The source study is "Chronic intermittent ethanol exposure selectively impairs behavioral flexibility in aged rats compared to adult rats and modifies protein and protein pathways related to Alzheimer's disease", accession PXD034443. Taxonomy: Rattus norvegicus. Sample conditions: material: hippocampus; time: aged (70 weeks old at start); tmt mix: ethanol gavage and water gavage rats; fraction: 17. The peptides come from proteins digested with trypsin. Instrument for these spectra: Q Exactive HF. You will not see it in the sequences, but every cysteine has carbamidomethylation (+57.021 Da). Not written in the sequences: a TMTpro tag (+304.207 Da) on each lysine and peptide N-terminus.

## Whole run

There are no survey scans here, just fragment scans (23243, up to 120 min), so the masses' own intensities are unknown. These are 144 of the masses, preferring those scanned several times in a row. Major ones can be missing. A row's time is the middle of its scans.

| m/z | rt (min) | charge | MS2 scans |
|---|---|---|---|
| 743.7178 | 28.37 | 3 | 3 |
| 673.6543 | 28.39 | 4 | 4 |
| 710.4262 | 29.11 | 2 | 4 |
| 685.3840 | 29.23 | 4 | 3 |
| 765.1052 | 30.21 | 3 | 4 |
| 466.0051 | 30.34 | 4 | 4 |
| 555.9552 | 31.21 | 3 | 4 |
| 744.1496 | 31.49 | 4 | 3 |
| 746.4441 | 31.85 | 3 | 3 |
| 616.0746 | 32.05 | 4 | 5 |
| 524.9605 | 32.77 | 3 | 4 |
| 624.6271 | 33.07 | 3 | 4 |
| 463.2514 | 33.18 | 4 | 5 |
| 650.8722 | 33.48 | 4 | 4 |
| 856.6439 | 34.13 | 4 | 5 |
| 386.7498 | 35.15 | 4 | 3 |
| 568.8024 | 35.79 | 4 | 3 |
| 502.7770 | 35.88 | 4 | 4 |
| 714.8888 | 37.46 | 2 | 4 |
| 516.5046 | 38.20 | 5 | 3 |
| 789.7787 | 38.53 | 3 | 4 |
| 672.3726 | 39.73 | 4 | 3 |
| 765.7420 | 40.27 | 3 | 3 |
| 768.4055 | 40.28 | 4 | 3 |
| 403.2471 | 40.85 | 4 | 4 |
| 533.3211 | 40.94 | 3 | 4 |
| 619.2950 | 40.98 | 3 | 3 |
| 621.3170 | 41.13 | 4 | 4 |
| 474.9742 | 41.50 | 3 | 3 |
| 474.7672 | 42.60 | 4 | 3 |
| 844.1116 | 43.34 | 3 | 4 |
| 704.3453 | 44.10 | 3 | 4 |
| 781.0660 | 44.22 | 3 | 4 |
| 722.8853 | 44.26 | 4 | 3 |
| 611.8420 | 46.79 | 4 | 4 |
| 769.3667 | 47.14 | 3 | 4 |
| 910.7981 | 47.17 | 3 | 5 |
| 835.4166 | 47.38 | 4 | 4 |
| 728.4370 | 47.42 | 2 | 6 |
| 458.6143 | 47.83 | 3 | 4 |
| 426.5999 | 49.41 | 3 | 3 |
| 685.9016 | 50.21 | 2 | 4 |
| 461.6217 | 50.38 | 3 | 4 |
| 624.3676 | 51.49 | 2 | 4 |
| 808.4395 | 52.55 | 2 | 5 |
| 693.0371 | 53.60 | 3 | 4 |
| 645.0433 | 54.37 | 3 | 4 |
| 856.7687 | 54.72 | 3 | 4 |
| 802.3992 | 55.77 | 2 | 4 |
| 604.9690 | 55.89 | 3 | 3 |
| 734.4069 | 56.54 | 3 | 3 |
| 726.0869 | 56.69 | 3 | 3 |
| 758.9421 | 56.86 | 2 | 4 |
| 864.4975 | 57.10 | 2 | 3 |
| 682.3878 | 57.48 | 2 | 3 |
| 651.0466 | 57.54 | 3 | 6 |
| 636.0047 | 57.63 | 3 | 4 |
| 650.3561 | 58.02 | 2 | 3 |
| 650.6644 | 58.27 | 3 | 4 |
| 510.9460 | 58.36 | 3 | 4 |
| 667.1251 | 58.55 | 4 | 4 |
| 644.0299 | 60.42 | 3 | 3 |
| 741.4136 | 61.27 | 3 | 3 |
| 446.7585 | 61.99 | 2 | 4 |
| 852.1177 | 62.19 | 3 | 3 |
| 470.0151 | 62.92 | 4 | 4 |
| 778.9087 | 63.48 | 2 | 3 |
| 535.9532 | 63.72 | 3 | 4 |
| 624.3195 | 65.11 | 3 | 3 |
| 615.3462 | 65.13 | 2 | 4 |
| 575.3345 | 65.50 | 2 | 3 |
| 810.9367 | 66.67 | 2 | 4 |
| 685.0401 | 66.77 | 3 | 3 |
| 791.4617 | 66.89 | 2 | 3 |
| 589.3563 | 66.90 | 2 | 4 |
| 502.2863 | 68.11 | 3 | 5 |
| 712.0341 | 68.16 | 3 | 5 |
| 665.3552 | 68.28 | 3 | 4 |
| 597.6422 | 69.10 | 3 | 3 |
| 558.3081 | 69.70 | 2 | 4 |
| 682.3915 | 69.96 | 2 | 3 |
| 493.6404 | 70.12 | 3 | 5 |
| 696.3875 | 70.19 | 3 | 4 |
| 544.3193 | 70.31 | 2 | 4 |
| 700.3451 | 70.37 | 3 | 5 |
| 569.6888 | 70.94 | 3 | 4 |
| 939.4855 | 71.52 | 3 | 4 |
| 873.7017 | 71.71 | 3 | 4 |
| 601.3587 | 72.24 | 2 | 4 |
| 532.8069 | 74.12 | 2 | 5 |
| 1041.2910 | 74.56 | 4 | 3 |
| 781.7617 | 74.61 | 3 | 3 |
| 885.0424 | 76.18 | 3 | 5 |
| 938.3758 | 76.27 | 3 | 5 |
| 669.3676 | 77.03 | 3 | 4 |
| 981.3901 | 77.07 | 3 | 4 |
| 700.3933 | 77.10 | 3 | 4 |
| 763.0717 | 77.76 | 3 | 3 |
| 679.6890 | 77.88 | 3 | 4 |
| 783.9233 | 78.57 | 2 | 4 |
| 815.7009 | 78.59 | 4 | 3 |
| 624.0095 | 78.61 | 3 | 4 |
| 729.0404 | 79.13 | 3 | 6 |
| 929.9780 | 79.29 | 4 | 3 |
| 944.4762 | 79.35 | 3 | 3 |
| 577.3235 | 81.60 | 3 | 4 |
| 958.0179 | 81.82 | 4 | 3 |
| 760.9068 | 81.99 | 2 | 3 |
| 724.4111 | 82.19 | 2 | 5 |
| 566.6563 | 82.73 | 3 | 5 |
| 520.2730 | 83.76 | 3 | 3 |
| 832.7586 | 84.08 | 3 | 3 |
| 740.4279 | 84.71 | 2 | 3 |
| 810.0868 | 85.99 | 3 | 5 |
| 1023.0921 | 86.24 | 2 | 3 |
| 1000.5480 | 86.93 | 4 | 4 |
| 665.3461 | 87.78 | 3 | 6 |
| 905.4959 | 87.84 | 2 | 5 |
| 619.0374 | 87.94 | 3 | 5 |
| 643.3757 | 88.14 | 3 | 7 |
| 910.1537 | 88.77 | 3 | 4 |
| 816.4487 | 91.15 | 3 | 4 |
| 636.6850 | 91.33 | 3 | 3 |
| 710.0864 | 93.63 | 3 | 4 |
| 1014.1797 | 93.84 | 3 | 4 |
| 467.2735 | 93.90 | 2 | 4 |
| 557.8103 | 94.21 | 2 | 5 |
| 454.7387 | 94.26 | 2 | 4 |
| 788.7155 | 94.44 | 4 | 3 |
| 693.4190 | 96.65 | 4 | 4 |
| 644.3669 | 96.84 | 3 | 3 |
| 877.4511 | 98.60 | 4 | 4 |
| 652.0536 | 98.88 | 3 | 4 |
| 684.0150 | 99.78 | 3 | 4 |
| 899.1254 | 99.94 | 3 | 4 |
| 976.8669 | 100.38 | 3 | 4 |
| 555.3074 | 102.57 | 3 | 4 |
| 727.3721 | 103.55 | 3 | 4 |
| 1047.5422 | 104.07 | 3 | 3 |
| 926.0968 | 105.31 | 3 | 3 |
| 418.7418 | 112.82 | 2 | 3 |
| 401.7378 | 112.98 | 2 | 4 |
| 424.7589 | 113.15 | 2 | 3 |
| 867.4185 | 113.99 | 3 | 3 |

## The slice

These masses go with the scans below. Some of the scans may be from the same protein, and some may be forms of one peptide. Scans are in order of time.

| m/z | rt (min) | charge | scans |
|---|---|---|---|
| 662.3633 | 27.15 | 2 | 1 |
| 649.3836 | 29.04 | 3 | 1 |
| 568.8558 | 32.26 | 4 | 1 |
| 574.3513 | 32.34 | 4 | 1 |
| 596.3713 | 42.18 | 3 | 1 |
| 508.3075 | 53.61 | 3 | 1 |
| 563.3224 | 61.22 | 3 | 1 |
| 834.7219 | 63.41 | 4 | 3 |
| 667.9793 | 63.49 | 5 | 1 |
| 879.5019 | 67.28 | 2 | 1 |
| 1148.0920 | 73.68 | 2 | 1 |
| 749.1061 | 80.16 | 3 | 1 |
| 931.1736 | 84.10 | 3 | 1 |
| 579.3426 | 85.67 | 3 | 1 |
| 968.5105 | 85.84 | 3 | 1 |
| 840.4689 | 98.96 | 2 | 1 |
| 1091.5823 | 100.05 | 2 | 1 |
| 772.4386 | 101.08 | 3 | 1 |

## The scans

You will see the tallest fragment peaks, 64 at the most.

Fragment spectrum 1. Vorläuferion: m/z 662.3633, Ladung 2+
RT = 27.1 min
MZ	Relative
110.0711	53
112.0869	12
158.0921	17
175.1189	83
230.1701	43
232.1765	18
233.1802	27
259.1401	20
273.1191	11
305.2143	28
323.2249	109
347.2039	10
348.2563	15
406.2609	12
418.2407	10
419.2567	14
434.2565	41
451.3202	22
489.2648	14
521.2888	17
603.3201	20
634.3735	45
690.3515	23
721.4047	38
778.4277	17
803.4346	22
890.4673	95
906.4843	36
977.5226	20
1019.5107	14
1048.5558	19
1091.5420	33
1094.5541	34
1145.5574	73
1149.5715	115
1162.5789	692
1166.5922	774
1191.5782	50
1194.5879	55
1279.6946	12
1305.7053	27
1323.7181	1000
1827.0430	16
What each peak is:
m/z 175.1189: y1 +R
m/z 347.2039: y3 +AT
m/z 418.2407: y4 +A
m/z 603.3201: y6 +GQ
m/z 690.3515: y7 +S
m/z 803.4346: y8 +L
m/z 890.4673: y9 +S
m/z 434.2565: b1 +E
m/z 521.2888: b2 +S
m/z 634.3735: b3 +L
m/z 721.4047: b4 +S
m/z 778.4277: b5 +G
m/z 906.4843: b6 +Q
m/z 977.5226: b7 +A
m/z 1048.5558: b8 +A
m/z 158.0921: y1-NH3
m/z 259.1401: y2-NH3
m/z 406.2609: a1
m/z 1323.7181: prec
m/z 112.0869: imm(R-NH3)
m/z 305.2143: cleaved tag
Plausible peptides:
#1 ESLSGQAATR (confidence 90%)

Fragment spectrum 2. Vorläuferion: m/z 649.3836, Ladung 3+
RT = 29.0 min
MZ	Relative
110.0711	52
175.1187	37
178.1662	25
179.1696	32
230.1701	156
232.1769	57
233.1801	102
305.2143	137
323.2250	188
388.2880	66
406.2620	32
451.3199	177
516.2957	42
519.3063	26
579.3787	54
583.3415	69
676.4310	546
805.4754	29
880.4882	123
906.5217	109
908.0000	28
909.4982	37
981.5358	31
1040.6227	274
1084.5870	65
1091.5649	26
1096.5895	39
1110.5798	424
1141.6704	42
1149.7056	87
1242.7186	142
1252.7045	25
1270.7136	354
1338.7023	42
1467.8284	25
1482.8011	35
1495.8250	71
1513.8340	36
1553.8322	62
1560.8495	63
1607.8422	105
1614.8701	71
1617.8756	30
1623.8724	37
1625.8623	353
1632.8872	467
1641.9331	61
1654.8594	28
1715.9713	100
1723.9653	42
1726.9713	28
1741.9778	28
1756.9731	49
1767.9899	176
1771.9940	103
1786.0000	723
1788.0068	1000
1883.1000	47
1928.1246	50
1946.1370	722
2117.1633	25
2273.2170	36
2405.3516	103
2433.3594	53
What each peak is:
m/z 451.3199: y1 +K
m/z 579.3787: y2 +Q
m/z 676.4310: y3 +P
m/z 805.4754: y4 +E
m/z 906.5217: y5 +T
m/z 406.2620: b1 +T
m/z 1040.6227: b4 +KSD
m/z 1141.6704: b5 +T
m/z 1270.7136: b6 +E
m/z 1495.8250: b8 +PQ
m/z 1252.7045: b6-H2O
m/z 1242.7186: a6
m/z 1467.8284: a8
m/z 1946.1370: prec
m/z 305.2143: cleaved tag
Plausible peptides:
#1 TKSDTEPQK (confidence 99%)

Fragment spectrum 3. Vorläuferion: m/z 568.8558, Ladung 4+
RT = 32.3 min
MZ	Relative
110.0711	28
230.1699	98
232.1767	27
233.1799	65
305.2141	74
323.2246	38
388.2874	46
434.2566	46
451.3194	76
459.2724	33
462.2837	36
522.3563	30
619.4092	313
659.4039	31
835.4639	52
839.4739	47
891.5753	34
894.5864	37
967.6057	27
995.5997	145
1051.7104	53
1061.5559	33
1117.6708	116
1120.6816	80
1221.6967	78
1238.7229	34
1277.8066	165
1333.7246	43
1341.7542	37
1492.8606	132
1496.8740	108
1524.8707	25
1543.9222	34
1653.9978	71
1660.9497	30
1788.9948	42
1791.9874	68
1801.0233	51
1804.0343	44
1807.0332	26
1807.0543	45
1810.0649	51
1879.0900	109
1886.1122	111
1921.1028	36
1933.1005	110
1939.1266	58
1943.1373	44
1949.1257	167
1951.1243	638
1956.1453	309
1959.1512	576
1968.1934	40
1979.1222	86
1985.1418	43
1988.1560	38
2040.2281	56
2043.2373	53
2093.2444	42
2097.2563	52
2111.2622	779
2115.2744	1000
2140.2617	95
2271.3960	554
What each peak is:
m/z 451.3194: y1 +K
m/z 522.3563: y2 +A
m/z 619.4092: y3 +P
m/z 1051.7104: y4 +K
m/z 1277.8066: y6 +PE
m/z 434.2566: b1 +E
m/z 995.5997: b3 +KE
m/z 1221.6967: b5 +PE
m/z 1653.9978: b6 +K
m/z 967.6057: a3
m/z 305.2141: cleaved tag
Plausible peptides:
#1 EKEPEKPAK (confidence 90%)

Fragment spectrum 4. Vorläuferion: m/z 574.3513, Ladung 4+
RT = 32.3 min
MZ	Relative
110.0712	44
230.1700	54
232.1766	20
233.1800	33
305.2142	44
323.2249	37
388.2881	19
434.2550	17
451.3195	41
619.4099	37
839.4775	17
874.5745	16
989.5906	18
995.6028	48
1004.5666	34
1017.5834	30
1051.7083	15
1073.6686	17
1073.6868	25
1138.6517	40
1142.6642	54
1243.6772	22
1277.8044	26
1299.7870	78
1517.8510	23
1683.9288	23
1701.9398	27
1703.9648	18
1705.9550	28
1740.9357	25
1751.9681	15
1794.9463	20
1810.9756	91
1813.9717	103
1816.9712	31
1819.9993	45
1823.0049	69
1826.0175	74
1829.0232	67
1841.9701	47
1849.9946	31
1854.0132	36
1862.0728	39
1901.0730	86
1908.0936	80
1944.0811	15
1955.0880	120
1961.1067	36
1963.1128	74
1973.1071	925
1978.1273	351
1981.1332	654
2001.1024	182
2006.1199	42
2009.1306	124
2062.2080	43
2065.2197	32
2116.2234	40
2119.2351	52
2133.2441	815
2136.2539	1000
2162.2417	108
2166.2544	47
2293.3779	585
What each peak is:
m/z 451.3195: y1 +K
m/z 619.4099: y3 +PA
m/z 1051.7083: y4 +K
m/z 1299.7870: y6 +PE(+21.98)
m/z 434.2550: b1 +E
m/z 995.6028: b3 +KE
m/z 1243.6772: b5 +PE(+21.98)
m/z 305.2142: cleaved tag
Plausible peptides:
#1 EKEPEKPAK plus a sodium ion in place of a proton (+21.982 Da), site not determined (confidence 40%)

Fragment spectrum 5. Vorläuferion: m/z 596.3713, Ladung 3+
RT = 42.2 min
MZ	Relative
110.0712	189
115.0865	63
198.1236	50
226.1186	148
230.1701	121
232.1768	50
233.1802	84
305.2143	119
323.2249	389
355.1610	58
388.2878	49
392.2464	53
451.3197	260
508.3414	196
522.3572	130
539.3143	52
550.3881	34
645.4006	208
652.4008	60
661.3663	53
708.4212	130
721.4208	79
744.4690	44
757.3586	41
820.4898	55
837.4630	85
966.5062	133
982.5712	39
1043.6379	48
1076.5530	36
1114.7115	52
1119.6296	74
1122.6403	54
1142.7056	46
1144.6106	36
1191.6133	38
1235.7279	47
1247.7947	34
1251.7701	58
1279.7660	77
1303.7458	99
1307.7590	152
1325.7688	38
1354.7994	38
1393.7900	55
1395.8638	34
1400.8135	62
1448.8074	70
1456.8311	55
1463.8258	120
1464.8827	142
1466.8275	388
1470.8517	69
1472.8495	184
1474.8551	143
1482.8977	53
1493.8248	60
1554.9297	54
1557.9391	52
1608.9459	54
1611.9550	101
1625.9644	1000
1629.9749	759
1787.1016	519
What each peak is: no assignments
Plausible peptides: unidentified

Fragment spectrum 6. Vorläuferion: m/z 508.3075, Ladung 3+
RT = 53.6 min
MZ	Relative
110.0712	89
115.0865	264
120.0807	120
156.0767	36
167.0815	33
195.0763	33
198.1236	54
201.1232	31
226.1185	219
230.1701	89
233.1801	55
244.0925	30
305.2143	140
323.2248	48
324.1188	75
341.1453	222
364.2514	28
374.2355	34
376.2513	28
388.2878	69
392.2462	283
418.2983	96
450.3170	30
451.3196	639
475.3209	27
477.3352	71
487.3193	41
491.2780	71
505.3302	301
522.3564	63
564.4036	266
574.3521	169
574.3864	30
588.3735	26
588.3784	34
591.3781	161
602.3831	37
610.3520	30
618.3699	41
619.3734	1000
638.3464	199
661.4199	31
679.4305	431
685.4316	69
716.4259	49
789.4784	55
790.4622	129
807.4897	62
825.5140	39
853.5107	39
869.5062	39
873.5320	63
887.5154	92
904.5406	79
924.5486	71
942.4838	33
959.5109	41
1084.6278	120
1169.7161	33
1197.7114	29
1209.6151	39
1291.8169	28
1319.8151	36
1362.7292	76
What each peak is:
m/z 451.3196: y1 +K
m/z 564.4036: y2 +I
m/z 679.4305: y3 +D
m/z 807.4897: y4 +Q
m/z 904.5406: y5 +P
m/z 392.2462: b1 +S
m/z 505.3302: b2 +L
m/z 619.3734: b3 +N
m/z 716.4259: b4 +P
m/z 959.5109: b6 +QD
m/z 661.4199: y3-H2O
m/z 789.4784: y4-H2O
m/z 790.4622: y4-NH3
m/z 887.5154: y5-NH3
m/z 487.3193: b2-H2O
m/z 942.4838: b6-NH3
m/z 364.2514: a1
m/z 477.3352: a2
m/z 591.3781: a3
m/z 198.1236: internal PQ-CO
m/z 226.1185: internal PQ
m/z 244.0925: internal QD
m/z 341.1453: internal PQD
m/z 305.2143: cleaved tag
Plausible peptides:
#1 SLNPQDIK (confidence 99%)

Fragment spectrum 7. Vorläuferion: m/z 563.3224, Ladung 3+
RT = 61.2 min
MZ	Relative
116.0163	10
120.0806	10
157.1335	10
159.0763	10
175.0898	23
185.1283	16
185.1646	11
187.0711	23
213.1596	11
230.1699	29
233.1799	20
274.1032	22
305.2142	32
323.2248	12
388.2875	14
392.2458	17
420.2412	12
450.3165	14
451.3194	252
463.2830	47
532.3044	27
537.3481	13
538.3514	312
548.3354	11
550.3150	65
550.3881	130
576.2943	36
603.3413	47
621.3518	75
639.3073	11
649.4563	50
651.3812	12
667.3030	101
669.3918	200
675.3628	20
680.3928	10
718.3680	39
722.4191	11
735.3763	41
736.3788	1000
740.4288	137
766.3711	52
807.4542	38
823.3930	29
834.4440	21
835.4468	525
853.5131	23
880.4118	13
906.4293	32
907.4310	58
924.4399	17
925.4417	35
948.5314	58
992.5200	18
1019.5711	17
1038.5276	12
What each peak is:
m/z 451.3194: y1 +K
m/z 538.3514: y2 +S
m/z 669.3918: y3 +M
m/z 740.4288: y4 +A
m/z 853.5131: y5 +L
m/z 392.2458: b1 +S
m/z 463.2830: b2 +A
m/z 550.3150: b3 +S
m/z 621.3518: b4 +A
m/z 736.3788: b5 +D
m/z 835.4468: b6 +V
m/z 948.5314: b7 +L
m/z 1019.5711: b8 +A
m/z 651.3812: y3-H2O
m/z 722.4191: y4-H2O
m/z 532.3044: b3-H2O
m/z 603.3413: b4-H2O
m/z 718.3680: b5-H2O
m/z 807.4542: a6
m/z 157.1335: internal LA-CO
m/z 159.0763: internal AS
m/z 185.1283: internal LA
m/z 185.1646: internal VL-CO
m/z 187.0711: internal AD
m/z 213.1596: internal VL
m/z 274.1032: internal SAD
m/z 305.2142: cleaved tag
Plausible peptides:
#1 SASADVLAMSK (confidence 99%)

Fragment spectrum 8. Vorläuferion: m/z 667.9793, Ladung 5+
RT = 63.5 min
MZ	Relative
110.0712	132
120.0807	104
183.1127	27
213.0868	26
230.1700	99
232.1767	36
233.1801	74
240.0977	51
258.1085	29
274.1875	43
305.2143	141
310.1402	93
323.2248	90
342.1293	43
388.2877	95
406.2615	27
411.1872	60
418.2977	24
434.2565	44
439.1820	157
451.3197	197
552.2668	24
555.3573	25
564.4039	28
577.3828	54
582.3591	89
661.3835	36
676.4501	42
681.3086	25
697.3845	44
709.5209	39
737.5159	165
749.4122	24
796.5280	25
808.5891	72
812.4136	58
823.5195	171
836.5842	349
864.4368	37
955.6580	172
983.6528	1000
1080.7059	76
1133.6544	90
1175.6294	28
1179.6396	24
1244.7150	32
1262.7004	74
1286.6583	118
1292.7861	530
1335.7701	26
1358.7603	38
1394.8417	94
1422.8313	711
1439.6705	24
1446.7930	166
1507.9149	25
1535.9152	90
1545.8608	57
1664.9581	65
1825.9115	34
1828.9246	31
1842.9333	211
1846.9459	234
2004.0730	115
What each peak is:
m/z 451.3197: y1 +K
m/z 582.3591: y2 +M
m/z 697.3845: y3 +D
m/z 812.4136: y4 +D
m/z 1244.7150: y5 +K
m/z 1358.7603: y6 +N
m/z 737.5159: b1 +K
m/z 836.5842: b2 +V
m/z 983.6528: b3 +F
m/z 1080.7059: b4 +P
m/z 1292.7861: b6 +PD
m/z 709.5209: a1
m/z 808.5891: a2
m/z 955.6580: a3
m/z 213.0868: internal PD
m/z 240.0977: internal EQ-H2O
m/z 258.1085: internal EQ
m/z 310.1402: internal PPD
m/z 342.1293: internal PDE
m/z 439.1820: internal PPDE
m/z 552.2668: internal PPDEI
m/z 681.3086: internal PPDEIE
m/z 749.4122: internal SNKD
m/z 120.0807: imm(F)
m/z 305.2143: cleaved tag
Plausible peptides:
#1 KVFPPDEIEQVSNKDDMK (confidence 99%)

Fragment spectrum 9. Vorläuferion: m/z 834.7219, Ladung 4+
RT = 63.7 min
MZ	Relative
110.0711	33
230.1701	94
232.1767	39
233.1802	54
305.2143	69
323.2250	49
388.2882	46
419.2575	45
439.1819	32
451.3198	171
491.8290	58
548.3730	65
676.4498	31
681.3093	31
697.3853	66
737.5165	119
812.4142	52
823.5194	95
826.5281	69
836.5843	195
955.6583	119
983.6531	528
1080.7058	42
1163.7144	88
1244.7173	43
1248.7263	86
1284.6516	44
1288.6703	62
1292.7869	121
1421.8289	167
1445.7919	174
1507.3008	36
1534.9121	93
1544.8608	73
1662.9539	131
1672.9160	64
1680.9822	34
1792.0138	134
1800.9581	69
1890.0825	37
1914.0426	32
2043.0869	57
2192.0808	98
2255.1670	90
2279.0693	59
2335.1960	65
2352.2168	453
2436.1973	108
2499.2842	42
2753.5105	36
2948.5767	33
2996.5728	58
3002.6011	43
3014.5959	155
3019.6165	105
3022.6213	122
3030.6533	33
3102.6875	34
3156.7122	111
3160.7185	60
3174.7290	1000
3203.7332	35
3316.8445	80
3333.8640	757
The same neutral mass as scan 8, at another charge and at about the same time. Recurring here: that scan's b2, b3, b4, b6, y1, y3, y4 and y5.
What each peak is:
m/z 451.3198: y1 +K
m/z 697.3853: y3 +DM
m/z 812.4142: y4 +D
m/z 1244.7173: y5 +K
m/z 1445.7919: y7 +SN
m/z 1544.8608: y8 +V
m/z 1672.9160: y9 +Q
m/z 737.5165: b1 +K
m/z 836.5843: b2 +V
m/z 983.6531: b3 +F
m/z 1080.7058: b4 +P
m/z 1292.7869: b6 +PD
m/z 1421.8289: b7 +E
m/z 1534.9121: b8 +I
m/z 1792.0138: b10 +EQ
m/z 2335.1960: y15-H2O
m/z 955.6583: a3
m/z 439.1819: internal PPDE
m/z 681.3093: internal PPDEIE
m/z 305.2143: cleaved tag
Plausible peptides:
#1 KVFPPDEIEQVSNKDDMK (confidence 99%)

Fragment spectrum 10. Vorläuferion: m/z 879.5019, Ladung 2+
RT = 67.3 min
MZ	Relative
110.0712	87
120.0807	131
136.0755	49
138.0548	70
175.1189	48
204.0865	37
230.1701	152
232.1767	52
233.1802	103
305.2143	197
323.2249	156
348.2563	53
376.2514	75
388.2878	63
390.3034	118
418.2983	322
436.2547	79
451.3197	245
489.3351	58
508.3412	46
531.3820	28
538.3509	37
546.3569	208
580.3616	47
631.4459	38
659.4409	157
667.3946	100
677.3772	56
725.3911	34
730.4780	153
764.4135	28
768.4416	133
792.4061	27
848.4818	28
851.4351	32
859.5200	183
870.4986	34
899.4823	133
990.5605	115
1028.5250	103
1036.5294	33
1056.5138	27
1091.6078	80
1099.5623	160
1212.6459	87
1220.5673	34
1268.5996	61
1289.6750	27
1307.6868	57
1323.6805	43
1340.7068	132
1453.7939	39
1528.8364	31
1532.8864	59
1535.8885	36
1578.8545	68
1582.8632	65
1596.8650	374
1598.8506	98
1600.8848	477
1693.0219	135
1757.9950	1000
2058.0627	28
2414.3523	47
What each peak is:
m/z 451.3197: y1 +K
m/z 580.3616: y2 +E
m/z 667.3946: y3 +S
m/z 768.4416: y4 +T
m/z 899.4823: y5 +M
m/z 1028.5250: y6 +E
m/z 1099.5623: y7 +A
m/z 1212.6459: y8 +L
m/z 1340.7068: y9 +Q
m/z 418.2983: b1 +I
m/z 546.3569: b2 +Q
m/z 659.4409: b3 +L
m/z 730.4780: b4 +A
m/z 859.5200: b5 +E
m/z 990.5605: b6 +M
m/z 1091.6078: b7 +T
m/z 1307.6868: b9 +SE
m/z 1323.6805: y9-NH3
m/z 1289.6750: b9-H2O
m/z 390.3034: a1
m/z 631.4459: a3
m/z 870.4986: prec-H2O++
m/z 1757.9950: prec
m/z 305.2143: cleaved tag
Plausible peptides:
#1 IQLAEMTSEK (confidence 99%)

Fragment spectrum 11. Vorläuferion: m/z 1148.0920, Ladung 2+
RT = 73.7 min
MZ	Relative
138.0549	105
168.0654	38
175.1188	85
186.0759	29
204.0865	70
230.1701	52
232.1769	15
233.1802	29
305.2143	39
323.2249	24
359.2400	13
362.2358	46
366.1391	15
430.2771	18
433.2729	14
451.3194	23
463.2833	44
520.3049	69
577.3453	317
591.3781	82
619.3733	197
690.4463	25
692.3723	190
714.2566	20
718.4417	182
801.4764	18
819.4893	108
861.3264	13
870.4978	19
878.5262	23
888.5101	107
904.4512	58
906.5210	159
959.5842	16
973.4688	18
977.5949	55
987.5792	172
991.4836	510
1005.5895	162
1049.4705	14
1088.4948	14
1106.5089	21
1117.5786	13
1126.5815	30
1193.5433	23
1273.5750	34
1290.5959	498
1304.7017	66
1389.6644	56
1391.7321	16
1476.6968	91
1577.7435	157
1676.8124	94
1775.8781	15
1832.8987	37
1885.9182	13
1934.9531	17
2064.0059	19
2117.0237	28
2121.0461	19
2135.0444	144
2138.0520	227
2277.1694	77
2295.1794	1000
What each peak is:
m/z 175.1188: y1 +R
m/z 359.2400: y3 +AL
m/z 430.2771: y4 +A
m/z 577.3453: y5 +F
m/z 692.3723: y6 +D
m/z 904.4512: y8 +PD
m/z 991.4836: y9 +S
m/z 1106.5089: y10 +D
m/z 1193.5433: y11 +S
m/z 1290.5959: y12 +P
m/z 1389.6644: y13 +V
m/z 1476.6968: y14 +S
m/z 1577.7435: y15 +T
m/z 1676.8124: y16 +V
m/z 1775.8781: y17 +V
m/z 1832.8987: y18 +G
m/z 362.2358: b1 +G
m/z 463.2833: b2 +T
m/z 520.3049: b3 +G
m/z 619.3733: b4 +V
m/z 718.4417: b5 +V
m/z 819.4893: b6 +T
m/z 906.5210: b7 +S
m/z 1005.5895: b8 +V
m/z 1304.7017: b11 +PSD
m/z 1391.7321: b12 +S
m/z 973.4688: y9-H2O
m/z 1088.4948: y10-H2O
m/z 1273.5750: y12-NH3
m/z 801.4764: b6-H2O
m/z 888.5101: b7-H2O
m/z 987.5792: b8-H2O
m/z 591.3781: a4
m/z 690.4463: a5
m/z 878.5262: a7
m/z 977.5949: a8
m/z 2295.1794: prec
m/z 305.2143: cleaved tag
Plausible peptides:
#1 GTGVVTSVPSDSPDDFAALR (confidence 99%)

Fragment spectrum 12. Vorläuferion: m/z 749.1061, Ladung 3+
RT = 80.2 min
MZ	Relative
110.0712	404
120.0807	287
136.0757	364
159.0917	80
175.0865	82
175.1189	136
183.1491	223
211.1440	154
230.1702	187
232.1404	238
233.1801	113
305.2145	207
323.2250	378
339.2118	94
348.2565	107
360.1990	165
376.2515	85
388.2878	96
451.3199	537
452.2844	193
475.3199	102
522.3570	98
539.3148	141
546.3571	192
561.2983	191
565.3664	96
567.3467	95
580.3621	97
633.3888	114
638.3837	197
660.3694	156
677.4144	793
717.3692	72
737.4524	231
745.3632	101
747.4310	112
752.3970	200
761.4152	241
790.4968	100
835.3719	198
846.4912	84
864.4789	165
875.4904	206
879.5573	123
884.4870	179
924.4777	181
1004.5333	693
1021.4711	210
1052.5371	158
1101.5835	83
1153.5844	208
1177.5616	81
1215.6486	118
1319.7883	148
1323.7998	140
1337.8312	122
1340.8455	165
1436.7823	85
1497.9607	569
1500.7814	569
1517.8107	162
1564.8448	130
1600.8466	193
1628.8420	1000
What each peak is:
m/z 451.3199: y1 +K
m/z 580.3621: y2 +E
m/z 677.4144: y3 +P
m/z 339.2118: y3++
m/z 790.4968: y4 +L
m/z 475.3199: b2 +GL
m/z 546.3571: b3 +A
m/z 633.3888: b4 +S
m/z 747.4310: b5 +N
m/z 875.4904: b6 +Q
m/z 1004.5333: b7 +E
m/z 1101.5835: b8 +P
m/z 452.2844: internal PLLQ
m/z 565.3664: internal PLLQL
m/z 305.2145: cleaved tag
Plausible peptides:
#1 GLASNQEPLLQLPEK (confidence 99%)

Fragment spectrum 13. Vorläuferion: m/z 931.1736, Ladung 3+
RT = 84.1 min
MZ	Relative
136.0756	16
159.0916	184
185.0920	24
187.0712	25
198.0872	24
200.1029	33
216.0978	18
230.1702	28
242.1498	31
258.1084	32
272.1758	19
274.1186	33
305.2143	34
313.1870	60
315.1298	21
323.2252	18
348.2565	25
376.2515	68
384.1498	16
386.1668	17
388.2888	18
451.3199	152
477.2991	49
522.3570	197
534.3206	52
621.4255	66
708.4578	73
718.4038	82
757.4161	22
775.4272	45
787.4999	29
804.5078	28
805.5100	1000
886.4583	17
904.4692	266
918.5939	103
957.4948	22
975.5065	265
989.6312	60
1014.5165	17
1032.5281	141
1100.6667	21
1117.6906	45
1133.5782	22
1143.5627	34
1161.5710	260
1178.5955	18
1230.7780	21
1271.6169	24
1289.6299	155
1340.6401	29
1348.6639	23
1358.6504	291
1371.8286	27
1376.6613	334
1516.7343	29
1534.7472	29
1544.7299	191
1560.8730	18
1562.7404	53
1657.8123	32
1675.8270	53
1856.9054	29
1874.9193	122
What each peak is: no assignments
Plausible peptides: no peptide assigned

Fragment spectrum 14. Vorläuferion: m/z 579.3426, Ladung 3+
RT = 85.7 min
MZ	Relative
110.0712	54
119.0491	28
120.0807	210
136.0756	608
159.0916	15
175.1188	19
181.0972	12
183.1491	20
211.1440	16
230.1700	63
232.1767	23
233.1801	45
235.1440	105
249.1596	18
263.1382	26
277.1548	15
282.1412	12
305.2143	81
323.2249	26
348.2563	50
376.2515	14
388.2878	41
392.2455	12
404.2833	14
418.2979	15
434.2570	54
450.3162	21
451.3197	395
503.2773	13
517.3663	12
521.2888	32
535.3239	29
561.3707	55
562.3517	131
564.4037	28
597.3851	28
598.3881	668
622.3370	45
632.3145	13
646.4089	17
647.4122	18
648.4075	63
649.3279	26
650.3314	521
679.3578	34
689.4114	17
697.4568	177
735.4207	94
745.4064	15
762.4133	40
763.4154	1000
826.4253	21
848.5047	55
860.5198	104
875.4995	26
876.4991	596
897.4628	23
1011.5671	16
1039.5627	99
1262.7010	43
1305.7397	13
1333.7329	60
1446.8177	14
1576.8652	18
What each peak is:
m/z 451.3197: y1 +K
m/z 598.3881: y2 +F
m/z 697.4568: y3 +V
m/z 860.5198: y4 +Y
m/z 434.2570: b1 +E
m/z 521.2888: b2 +S
m/z 650.3314: b3 +E
m/z 763.4154: b4 +L
m/z 876.4991: b5 +I
m/z 1039.5627: b6 +Y
m/z 503.2773: b2-H2O
m/z 632.3145: b3-H2O
m/z 745.4064: b4-H2O
m/z 622.3370: a3
m/z 735.4207: a4
m/z 848.5047: a5
m/z 1011.5671: a6
m/z 235.1440: internal YV-CO
m/z 249.1596: internal IY-CO
m/z 263.1382: internal YV
m/z 277.1548: internal IY
m/z 120.0807: imm(F)
m/z 136.0756: imm(Y)
m/z 305.2143: cleaved tag
Plausible peptides:
#1 ESELIYVFK (confidence 99%)

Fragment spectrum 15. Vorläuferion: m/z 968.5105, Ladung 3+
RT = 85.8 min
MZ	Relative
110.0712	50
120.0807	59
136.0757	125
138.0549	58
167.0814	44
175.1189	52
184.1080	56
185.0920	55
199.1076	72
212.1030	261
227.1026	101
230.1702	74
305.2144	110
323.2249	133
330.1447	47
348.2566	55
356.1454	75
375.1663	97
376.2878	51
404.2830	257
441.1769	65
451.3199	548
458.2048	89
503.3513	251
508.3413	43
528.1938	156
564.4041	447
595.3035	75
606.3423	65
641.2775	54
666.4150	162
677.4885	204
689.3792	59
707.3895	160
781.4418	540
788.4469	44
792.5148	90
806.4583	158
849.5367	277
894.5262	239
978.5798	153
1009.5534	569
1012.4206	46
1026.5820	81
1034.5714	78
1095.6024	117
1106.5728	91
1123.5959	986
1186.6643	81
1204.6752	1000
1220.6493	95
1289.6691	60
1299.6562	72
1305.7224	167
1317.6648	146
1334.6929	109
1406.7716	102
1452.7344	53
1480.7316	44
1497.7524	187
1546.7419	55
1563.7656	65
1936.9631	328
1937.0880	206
What each peak is:
m/z 451.3199: y1 +K
m/z 564.4041: y2 +L
m/z 677.4885: y3 +I
m/z 792.5148: y4 +D
m/z 849.5367: y5 +G
m/z 978.5798: y6 +E
m/z 1204.6752: y8 +PE
m/z 1305.7224: y9 +T
m/z 1406.7716: y10 +T
m/z 404.2830: b1 +V
m/z 503.3513: b2 +V
m/z 666.4150: b3 +Y
m/z 781.4418: b4 +D
m/z 894.5262: b5 +L
m/z 1009.5534: b6 +D
m/z 1123.5959: b7 +N
m/z 1220.6493: b8 +P
m/z 1334.6929: b9 +N
m/z 1497.7524: b10 +Y
m/z 1186.6643: y8-H2O
m/z 1106.5728: b7-NH3
m/z 1317.6648: b9-NH3
m/z 1480.7316: b10-NH3
m/z 376.2878: a1
m/z 1095.6024: a7
m/z 184.1080: internal NP-CO
m/z 199.1076: internal TP
m/z 212.1030: internal NP
m/z 227.1026: internal PE
m/z 356.1454: internal PEE
m/z 375.1663: internal PNY
m/z 528.1938: internal PEEGD
m/z 641.2775: internal PEEGDI
m/z 136.0757: imm(Y)
m/z 305.2144: cleaved tag
Plausible peptides:
#1 VVYDLDNPNYTTPEEGDILK (confidence 99%)

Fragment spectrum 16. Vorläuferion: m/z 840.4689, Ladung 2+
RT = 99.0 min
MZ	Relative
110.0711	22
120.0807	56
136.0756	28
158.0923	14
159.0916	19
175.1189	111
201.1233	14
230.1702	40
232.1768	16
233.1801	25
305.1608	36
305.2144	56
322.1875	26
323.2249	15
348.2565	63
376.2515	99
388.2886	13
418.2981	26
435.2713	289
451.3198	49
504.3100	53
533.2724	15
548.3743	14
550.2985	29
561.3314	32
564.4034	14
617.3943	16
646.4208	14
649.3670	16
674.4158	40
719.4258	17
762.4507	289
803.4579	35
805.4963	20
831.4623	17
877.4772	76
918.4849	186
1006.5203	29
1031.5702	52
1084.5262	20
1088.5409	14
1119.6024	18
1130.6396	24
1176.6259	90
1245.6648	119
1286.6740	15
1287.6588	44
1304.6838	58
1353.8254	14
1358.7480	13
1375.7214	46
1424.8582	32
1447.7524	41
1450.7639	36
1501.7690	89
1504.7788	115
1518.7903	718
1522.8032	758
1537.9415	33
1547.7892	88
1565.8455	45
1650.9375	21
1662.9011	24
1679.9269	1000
What each peak is:
m/z 175.1189: y1 +R
m/z 322.1875: y2 +F
m/z 435.2713: y3 +I
m/z 550.2985: y4 +D
m/z 649.3670: y5 +V
m/z 762.4507: y6 +L
m/z 877.4772: y7 +D
m/z 1006.5203: y8 +E
m/z 1119.6024: y9 +L
m/z 1176.6259: y10 +G
m/z 1304.6838: y11 +Q
m/z 376.2515: b1 +A
m/z 504.3100: b2 +Q
m/z 561.3314: b3 +G
m/z 674.4158: b4 +L
m/z 803.4579: b5 +E
m/z 918.4849: b6 +D
m/z 1031.5702: b7 +L
m/z 1130.6396: b8 +V
m/z 1245.6648: b9 +D
m/z 1358.7480: b10 +I
m/z 158.0923: y1-NH3
m/z 305.1608: y2-NH3
m/z 533.2724: y4-NH3
m/z 1286.6740: y11-H2O
m/z 1287.6588: y11-NH3
m/z 348.2565: a1
m/z 646.4208: a4
m/z 831.4623: prec-H2O++
m/z 1679.9269: prec
m/z 120.0807: imm(F)
m/z 305.2144: cleaved tag
Plausible peptides:
#1 AQGLEDLVDIFR (confidence 99%)

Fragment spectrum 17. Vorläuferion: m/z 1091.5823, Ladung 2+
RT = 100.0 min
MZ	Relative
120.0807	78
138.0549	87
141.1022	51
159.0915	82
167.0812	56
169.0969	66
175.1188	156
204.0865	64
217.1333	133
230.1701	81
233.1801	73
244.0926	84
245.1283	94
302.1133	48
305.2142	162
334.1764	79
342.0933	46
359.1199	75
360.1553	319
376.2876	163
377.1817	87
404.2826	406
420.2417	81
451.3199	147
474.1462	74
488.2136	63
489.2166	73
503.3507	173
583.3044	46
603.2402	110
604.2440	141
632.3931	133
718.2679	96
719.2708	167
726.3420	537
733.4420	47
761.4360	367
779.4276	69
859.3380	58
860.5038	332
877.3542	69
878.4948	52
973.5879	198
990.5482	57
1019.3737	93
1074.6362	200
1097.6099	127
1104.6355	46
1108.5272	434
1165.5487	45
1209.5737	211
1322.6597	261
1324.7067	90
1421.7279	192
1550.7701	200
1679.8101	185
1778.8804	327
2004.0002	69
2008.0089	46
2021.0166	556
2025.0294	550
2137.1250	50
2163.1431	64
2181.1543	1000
What each peak is:
m/z 175.1188: y1 +R
m/z 726.3420: y5
m/z 1108.5272: y9
m/z 1209.5737: y10 +T
m/z 1322.6597: y11 +L
m/z 1421.7279: y12 +V
m/z 1550.7701: y13 +E
m/z 1679.8101: y14 +E
m/z 1778.8804: y15 +V
m/z 404.2826: b1 +V
m/z 503.3507: b2 +V
m/z 632.3931: b3 +E
m/z 761.4360: b4 +E
m/z 860.5038: b5 +V
m/z 973.5879: b6 +L
m/z 1074.6362: b7 +T
m/z 376.2876: a1
m/z 733.4420: a4
m/z 120.0807: imm(F)
m/z 305.2142: cleaved tag
Plausible peptides:
#1 VVEEVLTPLGDCFMLR (confidence 99%)

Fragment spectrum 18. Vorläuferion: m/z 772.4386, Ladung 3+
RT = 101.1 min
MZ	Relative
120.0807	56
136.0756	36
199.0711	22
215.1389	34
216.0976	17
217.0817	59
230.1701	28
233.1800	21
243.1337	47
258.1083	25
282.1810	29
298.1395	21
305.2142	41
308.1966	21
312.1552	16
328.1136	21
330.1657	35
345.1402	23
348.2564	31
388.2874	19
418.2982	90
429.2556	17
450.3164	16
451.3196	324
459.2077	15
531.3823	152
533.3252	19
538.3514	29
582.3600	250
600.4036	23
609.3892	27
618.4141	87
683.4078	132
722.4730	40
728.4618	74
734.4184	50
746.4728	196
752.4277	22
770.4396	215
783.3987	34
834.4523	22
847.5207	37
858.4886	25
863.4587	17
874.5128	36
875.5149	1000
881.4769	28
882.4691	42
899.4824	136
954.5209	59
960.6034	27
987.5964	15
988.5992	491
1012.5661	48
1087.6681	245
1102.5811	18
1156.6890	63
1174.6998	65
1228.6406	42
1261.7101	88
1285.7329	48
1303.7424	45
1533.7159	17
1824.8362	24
What each peak is:
m/z 451.3196: y1 +K
m/z 582.3600: y2 +M
m/z 683.4078: y3 +T
m/z 770.4396: y4 +S
m/z 899.4824: y5 +E
m/z 1012.5661: y6 +L
m/z 1228.6406: y8 +SE
m/z 418.2982: b1 +L
m/z 531.3823: b2 +L
m/z 618.4141: b3 +S
m/z 746.4728: b4 +Q
m/z 875.5149: b5 +E
m/z 988.5992: b6 +L
m/z 1087.6681: b7 +V
m/z 1174.6998: b8 +S
m/z 1303.7424: b9 +E
m/z 752.4277: y4-H2O
m/z 881.4769: y5-H2O
m/z 600.4036: b3-H2O
m/z 728.4618: b4-H2O
m/z 858.4886: b5-NH3
m/z 1156.6890: b8-H2O
m/z 1285.7329: b9-H2O
m/z 847.5207: a5
m/z 960.6034: a6
m/z 199.0711: internal SE-H2O
m/z 215.1389: internal EL-CO
m/z 216.0976: internal SQ
m/z 217.0817: internal SE
m/z 243.1337: internal EL
m/z 258.1083: internal QE
m/z 312.1552: internal SEL-H2O
m/z 330.1657: internal SEL
m/z 345.1402: internal SQE
m/z 459.2077: internal SELE
m/z 305.2142: cleaved tag
Plausible peptides:
#1 LLSQELVSELESTMK (confidence 99%)

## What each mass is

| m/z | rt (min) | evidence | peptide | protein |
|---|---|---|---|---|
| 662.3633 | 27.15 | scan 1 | ESLSGQAATR | Uqcrfs1 |
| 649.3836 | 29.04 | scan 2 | TKSDTEPQK | Ehbp1 |
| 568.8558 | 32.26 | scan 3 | EKEPEKPAK | Smap1 |
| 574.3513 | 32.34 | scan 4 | EKEPEKPAK with a sodium ion in place of a proton (+21.982 Da) (unlocalised) (only a guess) | Smap1, if the peptide is right |
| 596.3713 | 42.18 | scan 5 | no label | - |
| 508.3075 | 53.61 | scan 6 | SLNPQDIK | Ehbp1 |
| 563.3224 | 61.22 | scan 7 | SASADVLAMSK | Uqcrfs1 |
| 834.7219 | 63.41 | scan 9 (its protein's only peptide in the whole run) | KVFPPDEIEQVSNKDDMK | Mtch1 (rests on one peptide) |
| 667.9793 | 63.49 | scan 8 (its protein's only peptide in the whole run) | KVFPPDEIEQVSNKDDMK | Mtch1 (rests on one peptide) |
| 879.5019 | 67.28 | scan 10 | IQLAEMTSEK | Gcc2 |
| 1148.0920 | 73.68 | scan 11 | GTGVVTSVPSDSPDDFAALR | Lars1 |
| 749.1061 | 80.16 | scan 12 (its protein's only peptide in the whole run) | GLASNQEPLLQLPEK | Tacc2 (rests on one peptide) |
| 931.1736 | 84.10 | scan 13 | no label | - |
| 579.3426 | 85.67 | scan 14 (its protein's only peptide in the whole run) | ESELIYVFK | Micall1 (rests on one peptide) |
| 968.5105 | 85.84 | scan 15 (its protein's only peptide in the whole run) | VVYDLDNPNYTTPEEGDILK | Agtpbp1 (rests on one peptide) |
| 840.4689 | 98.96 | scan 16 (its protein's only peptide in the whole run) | AQGLEDLVDIFR | Wdsub1 (rests on one peptide) |
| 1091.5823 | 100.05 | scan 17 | VVEEVLTPLGDCFMLR | Cnnm1 |
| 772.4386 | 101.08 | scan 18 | LLSQELVSELESTMK | Gcc2 |

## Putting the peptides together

- Scans 1 and 7: 2 peptides of Cytochrome b-c1 complex subunit Rieske, mitochondrial (Uqcrfs1, P20788). These scans cover residues 53-62 and 141-151 of its 274 residues.
- Scans 2 and 6: 2 peptides of EH domain binding protein 1 (Ehbp1, F1LVX2). These scans cover residues 499-506 and 650-658 of its 1227 residues.
- Scans 10 and 18: 2 peptides of GRIP and coiled-coil domain-containing protein 2 (Gcc2, D3ZZL9). These scans cover residues 542-556 and 1256-1265 of its 1679 residues.